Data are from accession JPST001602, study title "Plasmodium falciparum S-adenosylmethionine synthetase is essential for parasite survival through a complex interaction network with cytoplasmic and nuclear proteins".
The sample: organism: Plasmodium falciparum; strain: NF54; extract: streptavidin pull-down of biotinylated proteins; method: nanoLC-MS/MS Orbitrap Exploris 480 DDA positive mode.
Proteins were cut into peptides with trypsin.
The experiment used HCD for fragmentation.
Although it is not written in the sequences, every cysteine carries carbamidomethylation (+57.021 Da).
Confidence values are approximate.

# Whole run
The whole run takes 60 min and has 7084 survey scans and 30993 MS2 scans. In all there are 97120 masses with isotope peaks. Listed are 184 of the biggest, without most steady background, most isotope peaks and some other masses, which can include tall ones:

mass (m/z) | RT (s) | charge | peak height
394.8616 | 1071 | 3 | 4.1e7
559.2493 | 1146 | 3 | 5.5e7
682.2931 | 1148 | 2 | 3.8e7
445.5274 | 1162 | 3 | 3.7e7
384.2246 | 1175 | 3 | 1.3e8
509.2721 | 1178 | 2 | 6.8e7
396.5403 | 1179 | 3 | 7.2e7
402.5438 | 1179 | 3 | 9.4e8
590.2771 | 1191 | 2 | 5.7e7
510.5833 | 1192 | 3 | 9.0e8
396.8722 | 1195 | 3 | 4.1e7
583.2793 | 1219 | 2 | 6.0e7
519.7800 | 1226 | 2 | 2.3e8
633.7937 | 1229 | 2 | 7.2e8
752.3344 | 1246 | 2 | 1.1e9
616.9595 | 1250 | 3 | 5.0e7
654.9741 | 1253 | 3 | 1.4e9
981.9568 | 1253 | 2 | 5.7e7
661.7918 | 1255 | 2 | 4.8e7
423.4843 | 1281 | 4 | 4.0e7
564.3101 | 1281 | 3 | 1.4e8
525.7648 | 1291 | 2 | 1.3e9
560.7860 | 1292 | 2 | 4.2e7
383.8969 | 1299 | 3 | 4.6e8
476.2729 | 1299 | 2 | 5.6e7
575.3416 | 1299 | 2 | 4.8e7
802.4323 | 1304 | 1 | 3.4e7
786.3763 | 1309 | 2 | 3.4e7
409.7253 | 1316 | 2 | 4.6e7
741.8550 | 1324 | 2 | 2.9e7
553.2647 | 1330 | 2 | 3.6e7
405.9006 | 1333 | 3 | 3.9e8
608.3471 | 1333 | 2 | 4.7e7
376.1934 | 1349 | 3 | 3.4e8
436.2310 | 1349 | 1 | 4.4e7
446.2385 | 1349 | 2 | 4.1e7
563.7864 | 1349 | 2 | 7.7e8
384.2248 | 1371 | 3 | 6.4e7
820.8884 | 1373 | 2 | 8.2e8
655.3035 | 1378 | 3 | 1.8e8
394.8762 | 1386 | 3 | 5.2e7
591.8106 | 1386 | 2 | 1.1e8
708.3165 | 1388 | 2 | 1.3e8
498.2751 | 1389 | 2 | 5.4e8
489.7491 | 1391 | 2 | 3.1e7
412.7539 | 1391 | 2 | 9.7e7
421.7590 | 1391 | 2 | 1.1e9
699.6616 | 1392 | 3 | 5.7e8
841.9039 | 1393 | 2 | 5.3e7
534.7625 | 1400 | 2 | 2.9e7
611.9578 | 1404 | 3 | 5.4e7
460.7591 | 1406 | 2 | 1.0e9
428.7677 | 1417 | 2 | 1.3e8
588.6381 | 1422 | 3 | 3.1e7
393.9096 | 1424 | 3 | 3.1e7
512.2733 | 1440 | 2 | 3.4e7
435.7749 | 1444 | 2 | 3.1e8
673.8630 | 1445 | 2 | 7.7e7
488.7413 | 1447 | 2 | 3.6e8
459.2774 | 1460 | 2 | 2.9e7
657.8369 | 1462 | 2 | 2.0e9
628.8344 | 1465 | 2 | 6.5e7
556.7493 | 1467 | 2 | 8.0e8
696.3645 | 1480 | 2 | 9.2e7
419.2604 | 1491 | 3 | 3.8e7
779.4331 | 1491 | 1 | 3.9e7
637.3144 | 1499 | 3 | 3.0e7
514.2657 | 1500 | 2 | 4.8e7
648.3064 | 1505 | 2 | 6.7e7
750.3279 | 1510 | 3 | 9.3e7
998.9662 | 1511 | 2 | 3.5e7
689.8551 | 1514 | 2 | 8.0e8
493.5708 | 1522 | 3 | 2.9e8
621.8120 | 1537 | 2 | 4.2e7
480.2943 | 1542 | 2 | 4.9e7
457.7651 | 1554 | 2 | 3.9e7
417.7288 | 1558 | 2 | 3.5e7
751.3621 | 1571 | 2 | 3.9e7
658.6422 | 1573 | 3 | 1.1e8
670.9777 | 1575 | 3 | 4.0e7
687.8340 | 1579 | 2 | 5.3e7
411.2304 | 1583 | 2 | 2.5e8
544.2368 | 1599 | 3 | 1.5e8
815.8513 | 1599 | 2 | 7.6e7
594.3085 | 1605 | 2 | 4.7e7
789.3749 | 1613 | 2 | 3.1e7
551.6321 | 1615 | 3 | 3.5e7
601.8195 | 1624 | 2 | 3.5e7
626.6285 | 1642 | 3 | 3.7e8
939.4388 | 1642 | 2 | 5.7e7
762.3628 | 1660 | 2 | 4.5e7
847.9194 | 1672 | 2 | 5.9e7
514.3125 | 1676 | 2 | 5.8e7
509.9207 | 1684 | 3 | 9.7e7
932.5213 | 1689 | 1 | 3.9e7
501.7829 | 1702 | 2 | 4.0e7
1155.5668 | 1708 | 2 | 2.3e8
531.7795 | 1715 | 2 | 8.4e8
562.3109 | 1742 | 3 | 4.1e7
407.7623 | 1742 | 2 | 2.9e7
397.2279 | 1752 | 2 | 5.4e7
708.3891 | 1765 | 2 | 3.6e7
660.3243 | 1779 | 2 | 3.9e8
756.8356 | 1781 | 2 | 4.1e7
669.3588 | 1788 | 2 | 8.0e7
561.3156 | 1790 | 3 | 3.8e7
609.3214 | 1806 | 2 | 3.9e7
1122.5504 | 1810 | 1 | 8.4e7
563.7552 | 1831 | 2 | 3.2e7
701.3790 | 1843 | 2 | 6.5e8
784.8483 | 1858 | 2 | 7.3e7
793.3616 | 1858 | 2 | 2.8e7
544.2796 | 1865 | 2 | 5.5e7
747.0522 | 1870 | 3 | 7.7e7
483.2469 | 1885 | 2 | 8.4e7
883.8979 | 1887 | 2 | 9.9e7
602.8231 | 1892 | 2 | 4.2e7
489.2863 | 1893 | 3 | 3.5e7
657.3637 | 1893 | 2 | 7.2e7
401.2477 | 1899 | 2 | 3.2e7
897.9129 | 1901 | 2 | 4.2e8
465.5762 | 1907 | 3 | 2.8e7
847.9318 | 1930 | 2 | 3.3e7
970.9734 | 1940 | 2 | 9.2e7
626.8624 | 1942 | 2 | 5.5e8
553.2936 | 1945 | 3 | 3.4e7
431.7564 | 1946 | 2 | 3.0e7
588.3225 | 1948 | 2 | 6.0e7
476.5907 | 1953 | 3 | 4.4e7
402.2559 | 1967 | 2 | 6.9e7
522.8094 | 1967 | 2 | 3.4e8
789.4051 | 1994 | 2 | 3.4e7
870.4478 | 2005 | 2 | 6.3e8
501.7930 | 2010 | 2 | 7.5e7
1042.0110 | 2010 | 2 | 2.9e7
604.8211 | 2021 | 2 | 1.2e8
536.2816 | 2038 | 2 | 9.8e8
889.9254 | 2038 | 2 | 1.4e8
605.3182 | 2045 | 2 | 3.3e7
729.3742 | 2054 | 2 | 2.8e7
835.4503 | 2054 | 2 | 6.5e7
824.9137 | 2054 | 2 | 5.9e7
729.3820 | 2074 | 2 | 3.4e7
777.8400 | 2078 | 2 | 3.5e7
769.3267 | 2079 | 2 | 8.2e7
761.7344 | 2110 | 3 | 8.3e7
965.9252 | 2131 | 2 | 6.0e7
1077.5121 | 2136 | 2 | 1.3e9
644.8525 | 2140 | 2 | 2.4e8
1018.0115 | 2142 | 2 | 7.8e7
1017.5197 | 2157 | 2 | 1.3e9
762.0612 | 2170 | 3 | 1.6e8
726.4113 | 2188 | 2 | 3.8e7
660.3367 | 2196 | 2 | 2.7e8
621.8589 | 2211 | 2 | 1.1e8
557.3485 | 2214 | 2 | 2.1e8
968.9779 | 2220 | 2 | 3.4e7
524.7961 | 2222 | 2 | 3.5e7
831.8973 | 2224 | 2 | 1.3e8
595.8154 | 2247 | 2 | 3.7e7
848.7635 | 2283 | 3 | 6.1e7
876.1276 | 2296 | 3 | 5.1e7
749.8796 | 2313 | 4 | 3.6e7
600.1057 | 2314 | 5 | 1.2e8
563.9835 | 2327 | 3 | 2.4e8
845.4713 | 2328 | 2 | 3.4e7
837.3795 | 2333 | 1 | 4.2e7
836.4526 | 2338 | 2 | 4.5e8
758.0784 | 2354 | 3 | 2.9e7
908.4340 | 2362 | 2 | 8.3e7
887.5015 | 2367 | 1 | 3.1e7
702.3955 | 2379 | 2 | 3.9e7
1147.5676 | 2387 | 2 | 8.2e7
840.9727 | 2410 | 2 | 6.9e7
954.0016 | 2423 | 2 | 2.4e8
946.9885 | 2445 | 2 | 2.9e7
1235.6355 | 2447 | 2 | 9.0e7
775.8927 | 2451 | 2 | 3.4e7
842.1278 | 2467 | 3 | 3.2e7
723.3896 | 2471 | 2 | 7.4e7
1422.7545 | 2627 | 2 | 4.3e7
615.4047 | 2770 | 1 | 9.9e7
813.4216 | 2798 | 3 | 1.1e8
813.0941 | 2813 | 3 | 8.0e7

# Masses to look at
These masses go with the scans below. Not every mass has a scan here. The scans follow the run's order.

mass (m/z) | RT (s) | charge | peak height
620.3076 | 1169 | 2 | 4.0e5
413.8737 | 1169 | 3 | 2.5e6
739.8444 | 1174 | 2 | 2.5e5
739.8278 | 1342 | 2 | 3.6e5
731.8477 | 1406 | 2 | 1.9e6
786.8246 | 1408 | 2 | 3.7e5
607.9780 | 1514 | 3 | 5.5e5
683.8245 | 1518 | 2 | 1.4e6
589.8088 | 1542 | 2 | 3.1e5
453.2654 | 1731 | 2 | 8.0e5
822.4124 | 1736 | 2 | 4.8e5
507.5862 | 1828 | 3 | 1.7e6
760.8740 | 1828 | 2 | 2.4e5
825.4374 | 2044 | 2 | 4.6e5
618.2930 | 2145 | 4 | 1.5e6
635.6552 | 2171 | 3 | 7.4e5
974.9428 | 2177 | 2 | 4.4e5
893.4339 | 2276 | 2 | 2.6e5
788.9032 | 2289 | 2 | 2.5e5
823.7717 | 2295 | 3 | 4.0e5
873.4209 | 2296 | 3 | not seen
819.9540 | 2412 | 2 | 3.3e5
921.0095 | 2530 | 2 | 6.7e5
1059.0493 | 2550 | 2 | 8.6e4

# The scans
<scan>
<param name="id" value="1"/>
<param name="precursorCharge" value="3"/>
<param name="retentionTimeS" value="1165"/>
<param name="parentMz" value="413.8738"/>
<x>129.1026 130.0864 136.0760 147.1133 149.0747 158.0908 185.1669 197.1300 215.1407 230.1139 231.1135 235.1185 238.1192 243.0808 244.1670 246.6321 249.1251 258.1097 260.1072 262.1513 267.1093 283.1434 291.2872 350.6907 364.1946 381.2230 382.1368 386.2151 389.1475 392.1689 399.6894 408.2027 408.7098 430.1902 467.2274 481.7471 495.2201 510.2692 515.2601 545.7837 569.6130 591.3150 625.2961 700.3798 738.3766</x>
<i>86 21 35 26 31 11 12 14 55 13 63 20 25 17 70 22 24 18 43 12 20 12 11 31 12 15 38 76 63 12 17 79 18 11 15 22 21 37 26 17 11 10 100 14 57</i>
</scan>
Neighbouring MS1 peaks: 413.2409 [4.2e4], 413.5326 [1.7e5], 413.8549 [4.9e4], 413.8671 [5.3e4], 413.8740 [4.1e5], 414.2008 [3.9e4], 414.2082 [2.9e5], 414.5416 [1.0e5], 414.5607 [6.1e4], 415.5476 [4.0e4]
Explained peaks: {"y(1)-H2O": 129.10, "y(1)-NH3": 130.09, "y(1)": 147.11, "internal QE-CO": 230.11, "internal HP": 235.12, "b(2)-NH3": 243.08, "y(2)": 244.17, "y(4)-H2O++": 246.63, "internal QE": 258.11, "b(2)": 260.11, "internal EH": 267.11, "y(3)-NH3": 364.19, "y(3)": 381.22, "internal DEH": 382.14, "b(3)": 389.15, "parent-NH3+++": 408.20, "y(8)-H2O++": 481.75, "internal IDEH": 495.22, "y(4)": 510.27, "y(9)-H2O++": 545.78, "y(5)": 625.30, "y(6)": 738.38}
Match: MQEIIDEHPK
Confidence in the match: 99%

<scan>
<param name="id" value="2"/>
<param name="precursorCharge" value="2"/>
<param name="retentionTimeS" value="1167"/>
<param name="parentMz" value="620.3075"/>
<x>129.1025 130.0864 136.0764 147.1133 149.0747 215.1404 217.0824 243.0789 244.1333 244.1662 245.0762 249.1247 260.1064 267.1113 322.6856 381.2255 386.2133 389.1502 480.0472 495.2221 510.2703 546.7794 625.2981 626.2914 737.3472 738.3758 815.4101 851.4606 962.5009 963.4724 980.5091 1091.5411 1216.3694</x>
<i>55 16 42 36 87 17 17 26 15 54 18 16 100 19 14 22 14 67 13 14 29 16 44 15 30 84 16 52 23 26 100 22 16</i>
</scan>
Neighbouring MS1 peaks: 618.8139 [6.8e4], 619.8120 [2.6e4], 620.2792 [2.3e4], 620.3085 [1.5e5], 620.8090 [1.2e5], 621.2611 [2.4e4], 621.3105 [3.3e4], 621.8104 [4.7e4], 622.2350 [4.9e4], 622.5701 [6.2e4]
The same neutral mass as scan 1, in a different charge state and at about the same time. Shared peaks include scan 1's b(2), b(3), y(1), y(2), y(3), y(4), y(5) and y(6).
Explained peaks: {"y(1)-H2O": 129.10, "y(1)-NH3": 130.09, "y(1)": 147.11, "internal DE-CO": 217.08, "b(2)-NH3": 243.08, "y(2)": 244.17, "internal DE": 245.08, "b(2)": 260.11, "internal EH": 267.11, "y(3)": 381.23, "b(3)": 389.15, "internal IDEH": 495.22, "y(4)": 510.27, "y(5)": 625.30, "y(6)": 738.38, "y(7)": 851.46, "y(8)-H2O": 962.50, "y(8)-NH3": 963.47, "y(8)": 980.51, "y(9)-NH3": 1091.54}
Match: MQEIIDEHPK
Confidence in the match: 99%

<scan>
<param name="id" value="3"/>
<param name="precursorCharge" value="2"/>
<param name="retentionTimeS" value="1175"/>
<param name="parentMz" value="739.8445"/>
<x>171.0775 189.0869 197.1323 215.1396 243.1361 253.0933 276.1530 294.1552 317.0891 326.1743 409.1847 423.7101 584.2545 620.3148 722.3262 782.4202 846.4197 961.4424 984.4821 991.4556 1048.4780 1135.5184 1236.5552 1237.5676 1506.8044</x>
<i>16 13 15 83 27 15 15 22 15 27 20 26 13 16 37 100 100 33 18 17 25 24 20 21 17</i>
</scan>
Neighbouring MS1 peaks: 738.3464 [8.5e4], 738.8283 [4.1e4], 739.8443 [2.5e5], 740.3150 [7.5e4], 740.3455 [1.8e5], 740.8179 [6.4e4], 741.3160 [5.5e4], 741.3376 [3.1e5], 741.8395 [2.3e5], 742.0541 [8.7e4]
Explained peaks: {"internal TS-H2O": 171.08, "internal TS": 189.09, "a(2)": 215.14, "b(2)": 243.14, "b(3)-H2O": 326.17, "y(7)++": 423.71, "y(5)": 620.31, "y(7)-CH4SO": 782.42, "y(7)": 846.42, "y(8)": 961.44, "y(9)-CH4SO": 984.48, "y(9)": 1048.48, "y(10)": 1135.52, "y(11)": 1236.56, "y(11) isotope": 1237.57}
Match: ELTSSDPEGQIM(+15.99)R
Confidence in the match: 99%

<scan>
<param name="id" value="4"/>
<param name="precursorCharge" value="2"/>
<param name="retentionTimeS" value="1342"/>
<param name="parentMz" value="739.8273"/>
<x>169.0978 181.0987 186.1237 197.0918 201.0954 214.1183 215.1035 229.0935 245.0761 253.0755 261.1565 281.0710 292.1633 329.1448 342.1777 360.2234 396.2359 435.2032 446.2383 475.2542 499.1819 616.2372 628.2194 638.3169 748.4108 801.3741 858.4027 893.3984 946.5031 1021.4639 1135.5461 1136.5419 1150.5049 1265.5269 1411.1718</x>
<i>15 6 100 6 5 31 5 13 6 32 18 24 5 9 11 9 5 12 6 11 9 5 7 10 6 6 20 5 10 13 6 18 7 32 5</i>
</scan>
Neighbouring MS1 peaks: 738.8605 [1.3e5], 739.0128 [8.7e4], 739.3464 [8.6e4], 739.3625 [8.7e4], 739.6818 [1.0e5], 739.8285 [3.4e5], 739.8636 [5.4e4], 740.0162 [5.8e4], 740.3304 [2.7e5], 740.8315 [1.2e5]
Explained peaks: {"a(2)": 186.12, "b(2)-NH3": 197.09, "b(2)": 214.12, "internal VD": 215.10, "internal DE": 245.08, "y(2)": 261.16, "b(3)": 329.14, "y(3)": 360.22, "y(4)": 475.25, "internal GYYD": 499.18, "y(5)": 638.32, "y(6)": 801.37, "y(7)": 858.40, "y(8)": 1021.46, "y(9)": 1150.50, "y(10)": 1265.53}
Match: NVDEYGYYDVNK
Confidence in the match: 99%

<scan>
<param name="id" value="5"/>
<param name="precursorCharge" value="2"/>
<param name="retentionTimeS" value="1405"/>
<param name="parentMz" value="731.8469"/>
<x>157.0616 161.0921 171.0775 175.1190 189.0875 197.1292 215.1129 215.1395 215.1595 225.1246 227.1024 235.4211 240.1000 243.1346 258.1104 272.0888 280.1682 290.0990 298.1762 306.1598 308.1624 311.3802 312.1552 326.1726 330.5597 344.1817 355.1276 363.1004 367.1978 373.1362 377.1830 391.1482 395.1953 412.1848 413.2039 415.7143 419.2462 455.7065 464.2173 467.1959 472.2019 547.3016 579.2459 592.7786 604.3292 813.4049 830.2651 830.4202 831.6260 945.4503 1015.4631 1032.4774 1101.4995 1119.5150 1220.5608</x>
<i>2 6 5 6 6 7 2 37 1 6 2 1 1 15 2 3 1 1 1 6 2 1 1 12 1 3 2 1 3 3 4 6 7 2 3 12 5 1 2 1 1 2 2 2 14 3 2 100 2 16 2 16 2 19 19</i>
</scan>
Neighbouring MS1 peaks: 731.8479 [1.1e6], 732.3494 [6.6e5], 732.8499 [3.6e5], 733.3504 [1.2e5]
Compared with scan 3, the neutral mass is about 16.00 Da lighter. The peaks in common include that scan's b(2). Moved by the same mass, divided by the ion's charge: scan 3's y(5) to 604.33, y(7) to 830.42, y(7)++ to 415.71, y(8) to 945.45, y(9) to 1032.48.
Explained peaks: {"internal TS-CO": 161.09, "internal TS-H2O": 171.08, "y(1)": 175.12, "internal TS": 189.09, "a(2)": 215.14, "b(2)-H2O": 225.12, "internal PE": 227.10, "b(2)": 243.13, "internal SSD-H2O": 272.09, "internal SSD": 290.10, "y(2)": 306.16, "b(3)-H2O": 326.17, "b(3)": 344.18, "internal TSSD": 391.15, "internal PEGQ": 412.18, "b(4)-H2O": 413.20, "y(7)++": 415.71, "y(3)": 419.25, "y(8)-H2O++": 464.22, "y(4)": 547.30, "y(5)": 604.33, "y(7)-NH3": 813.40, "y(7)": 830.42, "y(8)": 945.45, "y(9)-NH3": 1015.46, "y(9)": 1032.48, "y(10)-H2O": 1101.50, "y(10)": 1119.52, "y(11)": 1220.56}
Match: ELTSSDPEGQIMR
Confidence in the match: 99%

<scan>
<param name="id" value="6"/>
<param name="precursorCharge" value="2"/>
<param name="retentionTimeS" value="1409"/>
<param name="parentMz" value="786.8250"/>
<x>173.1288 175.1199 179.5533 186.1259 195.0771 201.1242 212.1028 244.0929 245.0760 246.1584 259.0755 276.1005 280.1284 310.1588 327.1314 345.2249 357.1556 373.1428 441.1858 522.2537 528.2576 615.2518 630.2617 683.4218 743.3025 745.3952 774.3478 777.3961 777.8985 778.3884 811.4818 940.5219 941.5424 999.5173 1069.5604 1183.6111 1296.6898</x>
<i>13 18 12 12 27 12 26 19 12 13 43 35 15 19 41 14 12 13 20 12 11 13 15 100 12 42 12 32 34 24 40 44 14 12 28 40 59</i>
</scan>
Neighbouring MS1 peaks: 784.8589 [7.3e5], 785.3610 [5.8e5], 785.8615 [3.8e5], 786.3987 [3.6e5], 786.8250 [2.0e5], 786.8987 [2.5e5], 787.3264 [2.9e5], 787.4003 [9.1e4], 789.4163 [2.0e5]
Explained peaks: none made
Match: unassigned
Some peaks fit a peptide that may have been co-isolated: QM(+15.99)LNEEQPLQVAR (2+, m/z 786.40): y(1) 175.12, y(2) 246.16, b(2) 276.10, y(3) 345.22, y(6) 683.42, y(7) 811.48, y(8) 940.52, y(9) 1069.56, y(10) 1183.61, y(11) 1296.69

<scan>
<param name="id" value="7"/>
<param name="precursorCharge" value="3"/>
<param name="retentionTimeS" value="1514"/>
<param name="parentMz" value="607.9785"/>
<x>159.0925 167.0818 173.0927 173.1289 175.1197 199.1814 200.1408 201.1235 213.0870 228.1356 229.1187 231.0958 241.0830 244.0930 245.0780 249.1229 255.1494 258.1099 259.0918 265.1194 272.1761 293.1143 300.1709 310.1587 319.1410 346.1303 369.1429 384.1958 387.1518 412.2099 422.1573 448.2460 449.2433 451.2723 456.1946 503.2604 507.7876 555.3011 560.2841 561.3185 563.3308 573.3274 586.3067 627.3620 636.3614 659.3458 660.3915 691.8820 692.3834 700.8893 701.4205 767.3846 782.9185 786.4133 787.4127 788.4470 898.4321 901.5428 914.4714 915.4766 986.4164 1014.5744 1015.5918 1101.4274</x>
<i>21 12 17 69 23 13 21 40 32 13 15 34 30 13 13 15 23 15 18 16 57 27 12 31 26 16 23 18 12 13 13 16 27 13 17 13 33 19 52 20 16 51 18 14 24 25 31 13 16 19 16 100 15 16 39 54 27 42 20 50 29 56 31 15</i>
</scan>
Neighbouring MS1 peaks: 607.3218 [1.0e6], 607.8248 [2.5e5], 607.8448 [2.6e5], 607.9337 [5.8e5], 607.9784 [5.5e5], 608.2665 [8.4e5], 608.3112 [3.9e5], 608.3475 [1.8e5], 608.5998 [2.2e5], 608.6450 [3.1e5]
Explained peaks: {"a(2)": 231.10, "b(2)-H2O": 241.08, "b(2)": 259.09, "internal EEQ-H2O": 369.14, "internal EEQ": 387.15, "b(3)": 422.16, "y(8)++": 451.27, "y(10)-NH3++": 563.33, "y(5)": 573.33, "y(11)-H2O++": 627.36, "y(11)++": 636.36, "y(12)-H2O++": 691.88, "y(12)-NH3++": 692.38, "y(12)++": 700.89, "y(6)": 701.42, "y(7)": 788.45, "y(8)": 901.54}
Match: EEYEEQILSKPESIK
Confidence in the match: 99%

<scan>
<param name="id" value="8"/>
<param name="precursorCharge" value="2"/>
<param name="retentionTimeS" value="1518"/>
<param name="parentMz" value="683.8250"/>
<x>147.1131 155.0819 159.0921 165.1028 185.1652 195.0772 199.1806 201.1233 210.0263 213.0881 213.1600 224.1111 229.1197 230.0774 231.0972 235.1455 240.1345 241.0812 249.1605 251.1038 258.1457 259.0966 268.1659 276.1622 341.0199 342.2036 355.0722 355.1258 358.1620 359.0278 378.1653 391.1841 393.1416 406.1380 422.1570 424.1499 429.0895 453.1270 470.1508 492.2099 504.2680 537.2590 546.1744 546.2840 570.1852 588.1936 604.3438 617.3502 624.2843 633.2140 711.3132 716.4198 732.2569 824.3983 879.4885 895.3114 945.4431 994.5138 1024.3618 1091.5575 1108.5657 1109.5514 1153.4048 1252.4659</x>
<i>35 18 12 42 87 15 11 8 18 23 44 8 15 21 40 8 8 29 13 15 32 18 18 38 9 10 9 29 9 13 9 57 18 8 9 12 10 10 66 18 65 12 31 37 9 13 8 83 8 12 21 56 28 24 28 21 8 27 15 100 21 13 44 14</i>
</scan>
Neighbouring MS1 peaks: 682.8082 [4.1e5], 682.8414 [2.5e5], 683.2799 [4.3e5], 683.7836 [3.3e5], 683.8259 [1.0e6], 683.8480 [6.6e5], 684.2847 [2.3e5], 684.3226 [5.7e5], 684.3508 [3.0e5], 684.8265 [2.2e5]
Explained peaks: {"y(1)": 147.11, "a(2)": 231.10, "b(2)-H2O": 241.08, "y(2)-H2O": 258.15, "b(2)": 259.10, "internal IID": 342.20, "b(3)-H2O": 355.13, "internal IDE": 358.16, "internal DYV": 378.17, "y(3)": 391.18, "internal NDY": 393.14, "b(4)-H2O": 470.15, "internal NDYV": 492.21, "y(4)": 504.27, "y(5)": 617.35, "b(5)-H2O": 633.21, "y(6)": 716.42, "y(7)": 879.49, "y(8)": 994.51, "y(9)": 1108.57}
Match: EENDYVIIDEK
Confidence in the match: 99%

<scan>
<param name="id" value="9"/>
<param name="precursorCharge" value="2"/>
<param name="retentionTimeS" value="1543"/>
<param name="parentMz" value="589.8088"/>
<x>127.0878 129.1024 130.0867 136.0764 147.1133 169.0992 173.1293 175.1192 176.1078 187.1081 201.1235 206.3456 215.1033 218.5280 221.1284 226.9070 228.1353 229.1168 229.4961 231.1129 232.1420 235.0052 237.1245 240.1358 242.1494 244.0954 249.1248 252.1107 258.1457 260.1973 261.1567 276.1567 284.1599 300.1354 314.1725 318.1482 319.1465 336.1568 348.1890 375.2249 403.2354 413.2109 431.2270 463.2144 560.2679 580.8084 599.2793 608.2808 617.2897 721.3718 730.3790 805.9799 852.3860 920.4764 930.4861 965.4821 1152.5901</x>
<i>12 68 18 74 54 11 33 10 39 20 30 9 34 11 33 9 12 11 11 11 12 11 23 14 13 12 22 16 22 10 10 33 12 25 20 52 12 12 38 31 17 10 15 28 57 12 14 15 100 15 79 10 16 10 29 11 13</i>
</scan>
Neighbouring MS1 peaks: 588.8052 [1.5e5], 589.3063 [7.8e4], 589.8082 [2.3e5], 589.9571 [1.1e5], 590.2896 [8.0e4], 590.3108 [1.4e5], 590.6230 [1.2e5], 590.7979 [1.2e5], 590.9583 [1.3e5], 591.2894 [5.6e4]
Explained peaks: {"y(1)-H2O": 129.10, "y(1)-NH3": 130.09, "y(1)": 147.11, "internal SI-CO": 173.13, "y(2)-NH3": 187.11, "internal SI": 201.12, "a(2)": 221.13, "b(2)-H2O": 231.11, "b(2)": 249.12, "b(3)-H2O": 318.15, "b(3)": 336.16, "y(4)": 348.19, "b(4)-H2O": 431.23, "y(5)": 463.21, "y(6)": 560.27, "parent-H2O++": 580.81, "y(7)-H2O": 599.28, "y(7)": 617.29, "y(8)": 730.38, "y(10)": 930.49}
Match: FTSIIGPN(+0.98)GSGK
Confidence in the match: 98%

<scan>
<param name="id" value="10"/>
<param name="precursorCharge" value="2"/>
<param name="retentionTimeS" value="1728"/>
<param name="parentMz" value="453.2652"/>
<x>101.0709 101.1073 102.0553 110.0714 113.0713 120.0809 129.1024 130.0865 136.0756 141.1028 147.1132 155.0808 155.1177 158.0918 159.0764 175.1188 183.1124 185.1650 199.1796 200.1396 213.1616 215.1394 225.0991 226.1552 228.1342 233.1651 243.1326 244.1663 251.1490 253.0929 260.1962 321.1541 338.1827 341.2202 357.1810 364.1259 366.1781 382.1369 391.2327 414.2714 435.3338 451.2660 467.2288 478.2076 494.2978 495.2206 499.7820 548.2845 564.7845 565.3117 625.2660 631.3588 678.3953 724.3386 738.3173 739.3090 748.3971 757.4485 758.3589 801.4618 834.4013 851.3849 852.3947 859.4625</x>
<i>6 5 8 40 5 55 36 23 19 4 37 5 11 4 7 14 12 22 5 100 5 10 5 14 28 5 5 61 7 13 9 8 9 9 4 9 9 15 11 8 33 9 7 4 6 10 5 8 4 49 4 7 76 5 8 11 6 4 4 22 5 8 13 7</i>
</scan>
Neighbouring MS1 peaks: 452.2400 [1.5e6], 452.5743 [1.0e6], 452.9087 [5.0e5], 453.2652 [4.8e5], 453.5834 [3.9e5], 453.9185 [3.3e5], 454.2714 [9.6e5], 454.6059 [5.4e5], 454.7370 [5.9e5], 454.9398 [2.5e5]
Explained peaks: {"Y immonium": 136.08, "y(1)-NH3": 158.09, "y(1)": 175.12, "a(2)": 200.14, "b(2)": 228.13, "y(2)-NH3": 321.15, "y(2)": 338.18, "b(3)": 341.22, "y(3)": 451.27, "y(4)-NH3": 548.28, "y(4)": 565.31, "y(5)": 678.40}
Match: NLINLYR
Confidence in the match: 95%

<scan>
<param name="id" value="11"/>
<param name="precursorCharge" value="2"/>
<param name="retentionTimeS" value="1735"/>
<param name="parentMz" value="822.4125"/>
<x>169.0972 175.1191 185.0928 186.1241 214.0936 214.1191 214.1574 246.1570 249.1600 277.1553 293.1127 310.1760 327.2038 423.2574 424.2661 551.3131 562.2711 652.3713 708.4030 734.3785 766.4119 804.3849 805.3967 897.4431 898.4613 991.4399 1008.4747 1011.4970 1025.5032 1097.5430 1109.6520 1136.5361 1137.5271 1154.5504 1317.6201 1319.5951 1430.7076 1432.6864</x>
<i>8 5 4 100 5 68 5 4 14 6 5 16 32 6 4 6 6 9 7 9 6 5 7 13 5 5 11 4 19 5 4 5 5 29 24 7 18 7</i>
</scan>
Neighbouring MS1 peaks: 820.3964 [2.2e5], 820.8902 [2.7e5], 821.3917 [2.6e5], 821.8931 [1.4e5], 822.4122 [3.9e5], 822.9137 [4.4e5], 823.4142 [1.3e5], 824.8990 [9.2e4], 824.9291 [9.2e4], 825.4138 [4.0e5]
Explained peaks: {"a(2)": 186.12, "b(2)": 214.12, "internal LY-CO": 249.16, "internal LY": 277.16, "internal YE": 293.11, "y(2)": 310.18, "b(3)": 327.20, "y(3)": 423.26, "y(4)": 551.31, "y(5)": 652.37, "y(6)": 766.41, "y(7)": 897.44, "y(8)-NH3": 1008.47, "y(8)": 1025.50, "y(9)-H2O": 1136.54, "y(9)-NH3": 1137.53, "y(9)": 1154.55, "y(10)": 1317.62, "y(11)": 1430.71}
Match: NVLYEQMNTQLYK
Confidence in the match: 99%

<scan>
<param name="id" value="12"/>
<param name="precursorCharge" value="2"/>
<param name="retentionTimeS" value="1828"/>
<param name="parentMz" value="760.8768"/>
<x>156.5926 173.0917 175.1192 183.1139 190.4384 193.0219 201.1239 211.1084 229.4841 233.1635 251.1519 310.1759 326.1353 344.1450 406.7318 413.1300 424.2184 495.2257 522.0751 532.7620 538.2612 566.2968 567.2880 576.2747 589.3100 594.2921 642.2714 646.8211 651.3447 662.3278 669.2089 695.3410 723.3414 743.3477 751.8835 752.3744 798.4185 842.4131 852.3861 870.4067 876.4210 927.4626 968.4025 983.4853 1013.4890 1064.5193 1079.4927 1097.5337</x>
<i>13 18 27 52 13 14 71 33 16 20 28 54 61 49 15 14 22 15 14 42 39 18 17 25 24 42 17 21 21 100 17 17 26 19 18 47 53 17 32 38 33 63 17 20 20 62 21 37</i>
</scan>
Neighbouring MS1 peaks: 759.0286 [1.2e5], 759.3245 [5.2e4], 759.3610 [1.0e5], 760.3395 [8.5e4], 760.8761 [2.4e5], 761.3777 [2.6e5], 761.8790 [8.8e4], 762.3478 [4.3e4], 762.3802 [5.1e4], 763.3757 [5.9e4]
Explained peaks: {"a(2)": 201.12, "b(2)-H2O": 211.11, "internal LH": 251.15, "y(2)": 310.18, "b(3)-H2O": 326.14, "b(3)": 344.15, "y(3)": 424.22, "internal DLHE": 495.23, "y(8)++": 532.76, "y(4)": 538.26, "a(5)": 566.30, "b(5)-H2O": 576.27, "y(9)++": 589.31, "b(5)": 594.29, "y(10)++": 646.82, "y(5)": 651.34, "a(6)": 695.34, "b(6)": 723.34, "parent-NH3++": 752.37, "y(6)": 798.42, "a(7)": 842.41, "b(7)-H2O": 852.39, "b(7)": 870.41, "y(7)": 927.46, "b(8)": 983.49, "y(8)": 1064.52, "b(9)": 1097.53}
Match: EVDLHEFINNYK
Confidence in the match: 99%

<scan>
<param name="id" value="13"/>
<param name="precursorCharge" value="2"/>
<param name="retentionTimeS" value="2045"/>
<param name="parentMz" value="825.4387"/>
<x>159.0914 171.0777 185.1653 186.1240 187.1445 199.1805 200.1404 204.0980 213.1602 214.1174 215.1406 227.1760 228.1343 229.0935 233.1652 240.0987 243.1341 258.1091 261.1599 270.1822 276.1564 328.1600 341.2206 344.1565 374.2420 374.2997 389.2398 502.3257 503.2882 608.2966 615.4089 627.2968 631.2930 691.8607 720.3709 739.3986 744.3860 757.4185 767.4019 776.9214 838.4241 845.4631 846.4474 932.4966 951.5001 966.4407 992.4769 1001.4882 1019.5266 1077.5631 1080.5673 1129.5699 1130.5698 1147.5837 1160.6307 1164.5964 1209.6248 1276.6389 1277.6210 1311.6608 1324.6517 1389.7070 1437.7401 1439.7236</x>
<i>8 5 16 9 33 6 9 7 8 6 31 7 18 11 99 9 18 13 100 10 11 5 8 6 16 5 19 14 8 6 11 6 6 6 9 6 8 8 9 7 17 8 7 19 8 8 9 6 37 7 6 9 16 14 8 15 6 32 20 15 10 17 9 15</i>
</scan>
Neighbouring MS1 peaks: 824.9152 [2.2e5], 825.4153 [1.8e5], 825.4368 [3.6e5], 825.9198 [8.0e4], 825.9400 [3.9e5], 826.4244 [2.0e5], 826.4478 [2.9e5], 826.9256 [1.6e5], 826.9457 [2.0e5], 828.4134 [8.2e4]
Explained peaks: {"internal LL-CO": 199.18, "internal IE-CO": 215.14, "internal LL": 227.18, "a(2)": 233.17, "internal EQ-H2O": 240.10, "internal IE": 243.13, "internal EQ": 258.11, "b(2)": 261.16, "y(2)": 276.16, "b(3)": 374.24, "y(3)": 389.24, "y(4)": 502.33, "b(4)": 503.29, "y(5)": 615.41, "y(7)": 845.46, "y(8)": 932.50, "y(9)": 1019.53, "y(10)-H2O": 1129.57, "y(10)-NH3": 1130.57, "y(10)": 1147.58, "y(11)": 1276.64, "y(12)": 1389.71}
Match: IFIEQSSDDLLLEK
Confidence in the match: 99%

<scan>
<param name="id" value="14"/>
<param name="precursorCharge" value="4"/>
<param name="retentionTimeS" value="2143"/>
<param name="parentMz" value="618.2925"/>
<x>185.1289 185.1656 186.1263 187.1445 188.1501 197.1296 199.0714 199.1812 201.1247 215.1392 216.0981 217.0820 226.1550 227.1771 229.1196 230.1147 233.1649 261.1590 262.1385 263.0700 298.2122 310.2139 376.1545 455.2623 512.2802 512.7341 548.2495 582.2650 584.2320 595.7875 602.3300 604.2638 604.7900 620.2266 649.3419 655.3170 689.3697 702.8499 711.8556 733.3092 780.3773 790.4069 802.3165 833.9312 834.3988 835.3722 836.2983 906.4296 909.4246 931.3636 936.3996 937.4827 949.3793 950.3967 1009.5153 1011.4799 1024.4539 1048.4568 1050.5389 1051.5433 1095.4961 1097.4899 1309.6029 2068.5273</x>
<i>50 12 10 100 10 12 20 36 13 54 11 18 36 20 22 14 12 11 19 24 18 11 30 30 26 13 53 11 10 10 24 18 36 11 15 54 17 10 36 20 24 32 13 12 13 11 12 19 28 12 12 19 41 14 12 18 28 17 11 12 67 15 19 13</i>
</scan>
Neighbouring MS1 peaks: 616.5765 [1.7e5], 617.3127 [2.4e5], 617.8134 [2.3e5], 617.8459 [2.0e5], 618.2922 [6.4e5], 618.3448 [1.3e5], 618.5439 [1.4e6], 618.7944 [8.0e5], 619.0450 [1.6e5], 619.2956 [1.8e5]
Explained peaks: {"internal IA": 185.13, "internal LT-CO": 187.14, "internal LT-CO isotope": 188.15, "internal LT-H2O": 197.13, "internal ES-H2O": 199.07, "a(2)": 201.12, "internal LT": 215.14, "internal ES": 217.08, "b(2)": 229.12, "y(2)": 262.14, "internal DM(+15.99)": 263.07, "b(3)": 376.15, "y(4)": 512.28, "y(8)++": 512.73, "y(9)++": 548.25, "y(10)-H2O++": 595.79, "b(5)": 604.26, "y(10)++": 604.79, "y(5)": 649.34, "y(11)++": 655.32, "y(12)-H2O++": 702.85, "y(12)++": 711.86, "b(6)": 733.31, "y(6)": 780.38, "b(7)-H2O": 802.32, "y(7)": 909.42, "b(8)-H2O": 931.36, "b(8)": 949.38, "y(8)": 1024.45, "b(9)": 1048.46, "y(9)": 1095.50, "y(11)": 1309.60}
Match: IDM(+15.99)IDESEVLTIADEMHHIDK
Confidence in the match: 99%

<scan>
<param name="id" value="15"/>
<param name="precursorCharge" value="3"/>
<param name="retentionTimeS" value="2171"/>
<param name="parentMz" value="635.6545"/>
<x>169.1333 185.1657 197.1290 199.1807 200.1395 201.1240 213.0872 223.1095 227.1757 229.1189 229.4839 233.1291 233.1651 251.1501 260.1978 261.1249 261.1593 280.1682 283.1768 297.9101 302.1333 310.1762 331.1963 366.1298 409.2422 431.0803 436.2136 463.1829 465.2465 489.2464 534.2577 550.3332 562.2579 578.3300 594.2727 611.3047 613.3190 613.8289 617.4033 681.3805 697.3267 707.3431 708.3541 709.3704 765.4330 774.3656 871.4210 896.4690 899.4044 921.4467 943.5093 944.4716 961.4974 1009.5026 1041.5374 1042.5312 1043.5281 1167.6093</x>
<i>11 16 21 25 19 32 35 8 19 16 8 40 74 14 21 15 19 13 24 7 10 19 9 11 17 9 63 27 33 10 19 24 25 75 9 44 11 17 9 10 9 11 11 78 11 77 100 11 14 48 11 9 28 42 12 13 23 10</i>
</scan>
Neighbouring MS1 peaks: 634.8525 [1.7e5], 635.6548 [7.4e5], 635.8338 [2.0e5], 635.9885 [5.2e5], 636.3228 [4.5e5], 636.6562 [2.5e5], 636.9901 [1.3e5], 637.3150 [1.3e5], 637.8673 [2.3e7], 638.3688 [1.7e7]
Explained peaks: {"internal DI-CO": 201.12, "internal PD": 213.09, "internal DI": 229.12, "b(4)++": 233.13, "internal IH": 251.15, "internal PY": 261.12, "internal SDV": 302.13, "y(2)": 310.18, "internal YSD": 366.13, "y(3)": 409.24, "y(7)++": 436.21, "internal PYSD": 463.18, "b(4)": 465.25, "a(5)": 550.33, "b(5)": 578.33, "y(5)-NH3": 594.27, "y(5)": 611.30, "a(6)": 681.38, "b(6)": 709.37, "y(6)": 774.37, "y(7)": 871.42, "b(8)": 921.45}
Match: VDIHLMPDLPYSDVYK
Confidence in the match: 99%

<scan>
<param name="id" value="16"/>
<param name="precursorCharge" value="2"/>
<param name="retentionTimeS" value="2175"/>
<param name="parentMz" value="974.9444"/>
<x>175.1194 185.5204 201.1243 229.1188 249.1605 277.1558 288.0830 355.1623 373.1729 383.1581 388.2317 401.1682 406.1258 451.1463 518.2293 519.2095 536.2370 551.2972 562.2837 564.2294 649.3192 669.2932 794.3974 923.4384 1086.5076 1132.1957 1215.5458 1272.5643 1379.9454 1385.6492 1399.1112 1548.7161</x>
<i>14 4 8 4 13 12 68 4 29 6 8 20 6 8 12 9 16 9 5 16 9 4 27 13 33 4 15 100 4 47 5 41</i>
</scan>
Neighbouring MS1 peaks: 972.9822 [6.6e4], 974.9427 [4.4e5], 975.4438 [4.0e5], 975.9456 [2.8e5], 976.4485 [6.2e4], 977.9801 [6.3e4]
Explained peaks: {"y(1)": 175.12, "internal DI-CO": 201.12, "internal DI": 229.12, "internal IY-CO": 249.16, "internal IY": 277.16, "b(3)": 288.08, "a(4)": 373.17, "b(4)-H2O": 383.16, "y(3)": 388.23, "b(4)": 401.17, "a(5)": 536.24, "y(4)": 551.30, "b(5)": 564.23, "y(6)": 794.40, "y(7)": 923.44, "y(8)": 1086.51, "y(9)": 1215.55, "y(10)": 1272.56, "y(11)": 1385.65, "y(12)": 1548.72}
Match: N(+0.98)GDIYLGEYEGWYNVR
Confidence in the match: 95%

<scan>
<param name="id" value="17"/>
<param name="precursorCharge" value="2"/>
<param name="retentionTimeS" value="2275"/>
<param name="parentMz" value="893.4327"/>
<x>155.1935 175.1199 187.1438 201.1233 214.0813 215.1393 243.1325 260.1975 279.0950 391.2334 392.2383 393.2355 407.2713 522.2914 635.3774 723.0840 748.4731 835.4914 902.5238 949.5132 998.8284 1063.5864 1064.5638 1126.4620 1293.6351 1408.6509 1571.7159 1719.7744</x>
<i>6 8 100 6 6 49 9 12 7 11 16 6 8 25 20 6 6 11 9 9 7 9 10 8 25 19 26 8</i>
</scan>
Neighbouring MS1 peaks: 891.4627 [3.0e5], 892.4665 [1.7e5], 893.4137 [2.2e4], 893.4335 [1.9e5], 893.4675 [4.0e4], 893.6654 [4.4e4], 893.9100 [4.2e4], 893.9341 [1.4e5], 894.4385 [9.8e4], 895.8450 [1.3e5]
Explained peaks: {"a(2)": 187.14, "internal SL": 201.12, "b(2)": 215.14, "y(2)": 260.20, "y(3)": 407.27, "y(4)": 522.29, "y(5)": 635.38, "y(6)": 748.47, "y(7)": 835.49, "y(9)": 1064.56, "y(11)": 1293.64, "y(12)": 1408.65, "y(13)": 1571.72}
Match: TIYDNDNN(+0.98)SLIDFIK
Confidence in the match: 45%
Could also be: TIYDNDN(+0.98)NSLIDFIK (30%); TIYDN(+0.98)DNNSLIDFIK (20%)

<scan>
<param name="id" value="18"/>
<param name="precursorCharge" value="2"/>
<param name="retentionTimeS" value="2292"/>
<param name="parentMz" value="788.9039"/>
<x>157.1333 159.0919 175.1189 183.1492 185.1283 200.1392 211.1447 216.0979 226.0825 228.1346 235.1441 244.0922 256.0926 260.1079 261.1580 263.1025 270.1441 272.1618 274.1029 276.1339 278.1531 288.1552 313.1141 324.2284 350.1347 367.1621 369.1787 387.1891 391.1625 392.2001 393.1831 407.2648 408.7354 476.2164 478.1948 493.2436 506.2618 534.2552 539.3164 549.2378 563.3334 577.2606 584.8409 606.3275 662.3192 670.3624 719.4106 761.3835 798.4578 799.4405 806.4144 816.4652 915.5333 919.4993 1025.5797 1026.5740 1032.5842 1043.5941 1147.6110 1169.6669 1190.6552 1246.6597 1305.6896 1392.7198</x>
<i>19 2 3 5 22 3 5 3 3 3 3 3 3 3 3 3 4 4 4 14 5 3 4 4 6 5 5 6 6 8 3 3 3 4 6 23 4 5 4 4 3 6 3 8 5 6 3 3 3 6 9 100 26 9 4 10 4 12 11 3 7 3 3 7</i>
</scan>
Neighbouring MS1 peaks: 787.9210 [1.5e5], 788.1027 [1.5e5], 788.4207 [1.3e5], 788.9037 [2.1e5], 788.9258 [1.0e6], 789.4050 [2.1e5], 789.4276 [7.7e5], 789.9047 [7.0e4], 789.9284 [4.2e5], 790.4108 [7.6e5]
Explained peaks: {"y(1)": 175.12, "a(2)": 216.10, "b(2)-H2O": 226.08, "b(2)": 244.09, "b(3)-H2O": 313.11, "y(4)": 563.33, "y(6)": 806.41, "y(7)": 919.50, "y(8)": 1032.58, "y(9)": 1147.61}
Match: ENSVDLINEFIQR
Confidence in the match: 90%

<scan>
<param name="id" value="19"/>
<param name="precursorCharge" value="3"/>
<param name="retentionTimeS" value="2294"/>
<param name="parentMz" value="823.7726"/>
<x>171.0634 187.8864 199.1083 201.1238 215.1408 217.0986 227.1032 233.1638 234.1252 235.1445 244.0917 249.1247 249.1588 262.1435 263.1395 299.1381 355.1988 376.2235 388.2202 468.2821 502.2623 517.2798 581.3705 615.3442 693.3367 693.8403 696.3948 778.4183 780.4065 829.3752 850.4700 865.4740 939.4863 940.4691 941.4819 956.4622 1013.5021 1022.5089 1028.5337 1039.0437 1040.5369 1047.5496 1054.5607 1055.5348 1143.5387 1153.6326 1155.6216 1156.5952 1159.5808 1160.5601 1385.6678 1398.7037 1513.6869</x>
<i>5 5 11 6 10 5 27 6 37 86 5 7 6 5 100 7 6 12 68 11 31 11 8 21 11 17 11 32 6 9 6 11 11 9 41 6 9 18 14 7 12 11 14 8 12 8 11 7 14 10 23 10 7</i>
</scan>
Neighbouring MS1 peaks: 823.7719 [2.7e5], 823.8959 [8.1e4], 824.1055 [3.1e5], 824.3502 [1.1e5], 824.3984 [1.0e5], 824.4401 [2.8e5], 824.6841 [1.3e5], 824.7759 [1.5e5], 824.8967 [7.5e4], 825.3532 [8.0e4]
Explained peaks: {"internal PE-CO": 199.11, "internal TL": 215.14, "internal PE": 227.10, "a(2)": 235.14, "internal NE": 244.09, "b(2)": 263.14, "internal NPS": 299.14, "internal PEK": 355.20, "b(3)": 376.22, "y(4)": 388.22, "internal IPEK": 468.28, "y(5)": 502.26, "internal PEKLL": 581.37, "y(6)": 615.34, "internal PEKLLD": 696.39, "y(7)": 778.42, "y(8)": 941.48, "y(18)-NH3++": 1039.04, "y(18)++": 1047.55, "y(9)": 1054.56, "y(20)++": 1153.63, "y(10)": 1155.62, "y(12)": 1398.70, "y(13)": 1513.69}
Match: YVIPEKLLDNETLYYLNPSGK
Confidence in the match: 99%

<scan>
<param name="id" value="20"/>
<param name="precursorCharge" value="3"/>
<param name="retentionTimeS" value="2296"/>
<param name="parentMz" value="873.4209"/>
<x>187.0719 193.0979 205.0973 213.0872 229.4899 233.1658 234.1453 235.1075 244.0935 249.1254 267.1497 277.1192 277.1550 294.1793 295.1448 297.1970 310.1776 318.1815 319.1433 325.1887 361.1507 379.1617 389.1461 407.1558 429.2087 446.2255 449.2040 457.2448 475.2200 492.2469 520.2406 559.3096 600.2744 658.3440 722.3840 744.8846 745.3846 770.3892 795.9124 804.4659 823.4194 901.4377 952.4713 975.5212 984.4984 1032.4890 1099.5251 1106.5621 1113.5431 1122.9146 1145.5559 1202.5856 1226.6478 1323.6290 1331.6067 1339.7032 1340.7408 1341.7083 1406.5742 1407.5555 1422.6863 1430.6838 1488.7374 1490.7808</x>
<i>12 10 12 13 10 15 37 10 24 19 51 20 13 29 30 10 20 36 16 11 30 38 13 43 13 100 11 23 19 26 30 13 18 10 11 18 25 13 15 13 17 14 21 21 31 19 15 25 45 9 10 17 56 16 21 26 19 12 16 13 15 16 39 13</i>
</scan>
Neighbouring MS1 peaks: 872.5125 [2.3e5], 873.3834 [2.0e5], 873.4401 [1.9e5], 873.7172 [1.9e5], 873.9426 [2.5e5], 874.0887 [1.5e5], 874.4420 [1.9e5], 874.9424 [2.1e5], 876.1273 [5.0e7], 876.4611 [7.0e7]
Explained peaks: none made
Match: none found

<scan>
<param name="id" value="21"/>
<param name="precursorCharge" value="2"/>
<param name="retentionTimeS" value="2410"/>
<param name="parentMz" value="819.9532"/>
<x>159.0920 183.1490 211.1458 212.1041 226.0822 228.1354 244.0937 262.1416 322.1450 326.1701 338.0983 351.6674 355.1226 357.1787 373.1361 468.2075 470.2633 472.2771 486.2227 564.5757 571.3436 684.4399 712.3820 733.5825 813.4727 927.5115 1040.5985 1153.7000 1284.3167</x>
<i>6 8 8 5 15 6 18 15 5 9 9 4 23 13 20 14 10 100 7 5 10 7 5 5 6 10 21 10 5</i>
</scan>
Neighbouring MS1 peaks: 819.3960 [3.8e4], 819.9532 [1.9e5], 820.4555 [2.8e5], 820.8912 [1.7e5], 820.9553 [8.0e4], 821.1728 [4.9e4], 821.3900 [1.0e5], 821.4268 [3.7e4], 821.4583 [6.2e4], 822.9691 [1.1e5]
Explained peaks: {"internal PI-CO": 183.15, "internal PI": 211.15, "b(2)-H2O": 226.08, "internal LN": 228.14, "b(2)": 244.09, "y(2)": 262.14, "internal PID": 326.17, "b(3)-H2O": 355.12, "internal NEL": 357.18, "b(3)": 373.14, "b(4)-H2O": 468.21, "internal NELL": 470.26, "y(4)": 472.28, "b(4)": 486.22, "y(5)": 571.34, "y(6)": 684.44, "b(6)": 712.38, "y(7)": 813.47, "y(8)": 927.51, "y(9)": 1040.60, "y(10)": 1153.70}
Match: ENELLLNELVPIDK
Confidence in the match: 99%

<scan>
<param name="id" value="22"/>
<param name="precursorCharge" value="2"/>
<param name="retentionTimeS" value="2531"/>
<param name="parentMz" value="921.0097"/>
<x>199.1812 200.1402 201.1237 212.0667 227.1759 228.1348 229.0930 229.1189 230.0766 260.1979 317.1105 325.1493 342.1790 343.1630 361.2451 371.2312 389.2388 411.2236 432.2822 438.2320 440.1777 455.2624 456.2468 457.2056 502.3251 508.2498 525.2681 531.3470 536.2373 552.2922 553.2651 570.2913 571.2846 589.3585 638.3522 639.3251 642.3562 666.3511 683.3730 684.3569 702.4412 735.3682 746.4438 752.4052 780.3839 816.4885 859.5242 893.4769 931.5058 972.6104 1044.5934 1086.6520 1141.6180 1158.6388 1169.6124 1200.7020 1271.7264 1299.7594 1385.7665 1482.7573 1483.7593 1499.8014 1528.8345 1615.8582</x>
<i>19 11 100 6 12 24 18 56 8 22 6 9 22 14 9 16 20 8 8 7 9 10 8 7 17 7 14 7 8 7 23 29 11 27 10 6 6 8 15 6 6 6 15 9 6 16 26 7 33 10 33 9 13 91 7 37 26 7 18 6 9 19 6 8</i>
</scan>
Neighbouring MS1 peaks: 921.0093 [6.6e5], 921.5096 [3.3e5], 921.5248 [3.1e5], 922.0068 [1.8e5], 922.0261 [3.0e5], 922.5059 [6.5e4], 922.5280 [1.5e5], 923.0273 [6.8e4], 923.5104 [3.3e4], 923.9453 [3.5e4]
Explained peaks: {"internal LN-CO": 200.14, "a(2)": 201.12, "internal LN": 228.13, "internal NN": 229.09, "b(2)": 229.12, "internal DN": 230.08, "y(2)": 260.20, "internal LNN": 342.18, "internal NLD": 343.16, "y(3)-H2O": 371.23, "y(3)": 389.24, "b(4)-H2O": 438.23, "internal ILNN": 455.26, "b(4)": 456.25, "internal NLDN": 457.21, "y(4)": 502.33, "b(5)-NH3": 553.27, "b(5)": 570.29, "y(5)": 589.36, "b(6)-NH3": 666.35, "b(6)": 683.37, "y(6)": 702.44, "b(7)-NH3": 780.38, "y(7)": 816.49, "b(8)-NH3": 893.48, "y(8)": 931.51, "y(9)": 1044.59, "y(10)-NH3": 1141.62, "y(10)": 1158.64, "y(11)": 1271.73, "y(12)": 1385.77, "y(13)": 1499.80}
Match: DILNNINLDNLSIEIK
Confidence in the match: 99%
Likely interfering peptide: LLSDNVNNILSQVATLK (2+, m/z 921.53): b(2) 227.18, y(3) 361.25, y(4) 432.28, y(7) 746.44, y(8) 859.52, y(9) 972.61, y(10) 1086.65, y(11) 1200.70, y(12) 1299.76, y(14) 1528.83

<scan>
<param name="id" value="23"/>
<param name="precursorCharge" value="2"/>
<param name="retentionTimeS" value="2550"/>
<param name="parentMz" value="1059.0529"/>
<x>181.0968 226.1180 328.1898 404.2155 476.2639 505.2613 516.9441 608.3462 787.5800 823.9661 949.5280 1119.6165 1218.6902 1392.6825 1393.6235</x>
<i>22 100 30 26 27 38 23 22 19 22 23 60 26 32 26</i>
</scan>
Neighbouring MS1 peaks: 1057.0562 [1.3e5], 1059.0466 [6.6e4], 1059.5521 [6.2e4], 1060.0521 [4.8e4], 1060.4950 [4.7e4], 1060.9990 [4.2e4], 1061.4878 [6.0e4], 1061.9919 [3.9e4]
Explained peaks: {"b(3)": 328.19, "y(4)": 476.26, "y(9)": 949.53, "y(11)": 1119.62, "y(12)": 1218.69}
Match: VIDMYNYVGLSSSLVDTIK
Confidence in the match: 90%

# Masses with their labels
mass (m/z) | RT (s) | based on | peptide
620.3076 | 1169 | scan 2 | MQEIIDEHPK
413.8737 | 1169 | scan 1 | MQEIIDEHPK
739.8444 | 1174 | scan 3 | ELTSSDPEGQIM(+15.99)R
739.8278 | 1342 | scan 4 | NVDEYGYYDVNK
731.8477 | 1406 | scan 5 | ELTSSDPEGQIMR
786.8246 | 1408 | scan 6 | unassigned
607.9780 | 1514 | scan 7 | EEYEEQILSKPESIK
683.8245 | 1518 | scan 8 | EENDYVIIDEK
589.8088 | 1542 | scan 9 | FTSIIGPN(+0.98)GSGK
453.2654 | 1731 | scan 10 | NLINLYR
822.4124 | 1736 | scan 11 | NVLYEQMNTQLYK
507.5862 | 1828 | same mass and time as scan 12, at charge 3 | EVDLHEFINNYK
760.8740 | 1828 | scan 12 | EVDLHEFINNYK
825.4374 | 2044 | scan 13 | IFIEQSSDDLLLEK
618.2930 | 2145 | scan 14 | IDM(+15.99)IDESEVLTIADEMHHIDK
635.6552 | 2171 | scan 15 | VDIHLMPDLPYSDVYK
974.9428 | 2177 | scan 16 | N(+0.98)GDIYLGEYEGWYNVR
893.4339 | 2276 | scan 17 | TIYDNDNN(+0.98)SLIDFIK (site uncertain)
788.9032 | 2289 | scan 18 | ENSVDLINEFIQR
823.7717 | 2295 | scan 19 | YVIPEKLLDNETLYYLNPSGK
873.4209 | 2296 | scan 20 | unassigned
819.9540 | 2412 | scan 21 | ENELLLNELVPIDK
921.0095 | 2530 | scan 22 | DILNNINLDNLSIEIK
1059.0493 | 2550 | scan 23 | VIDMYNYVGLSSSLVDTIK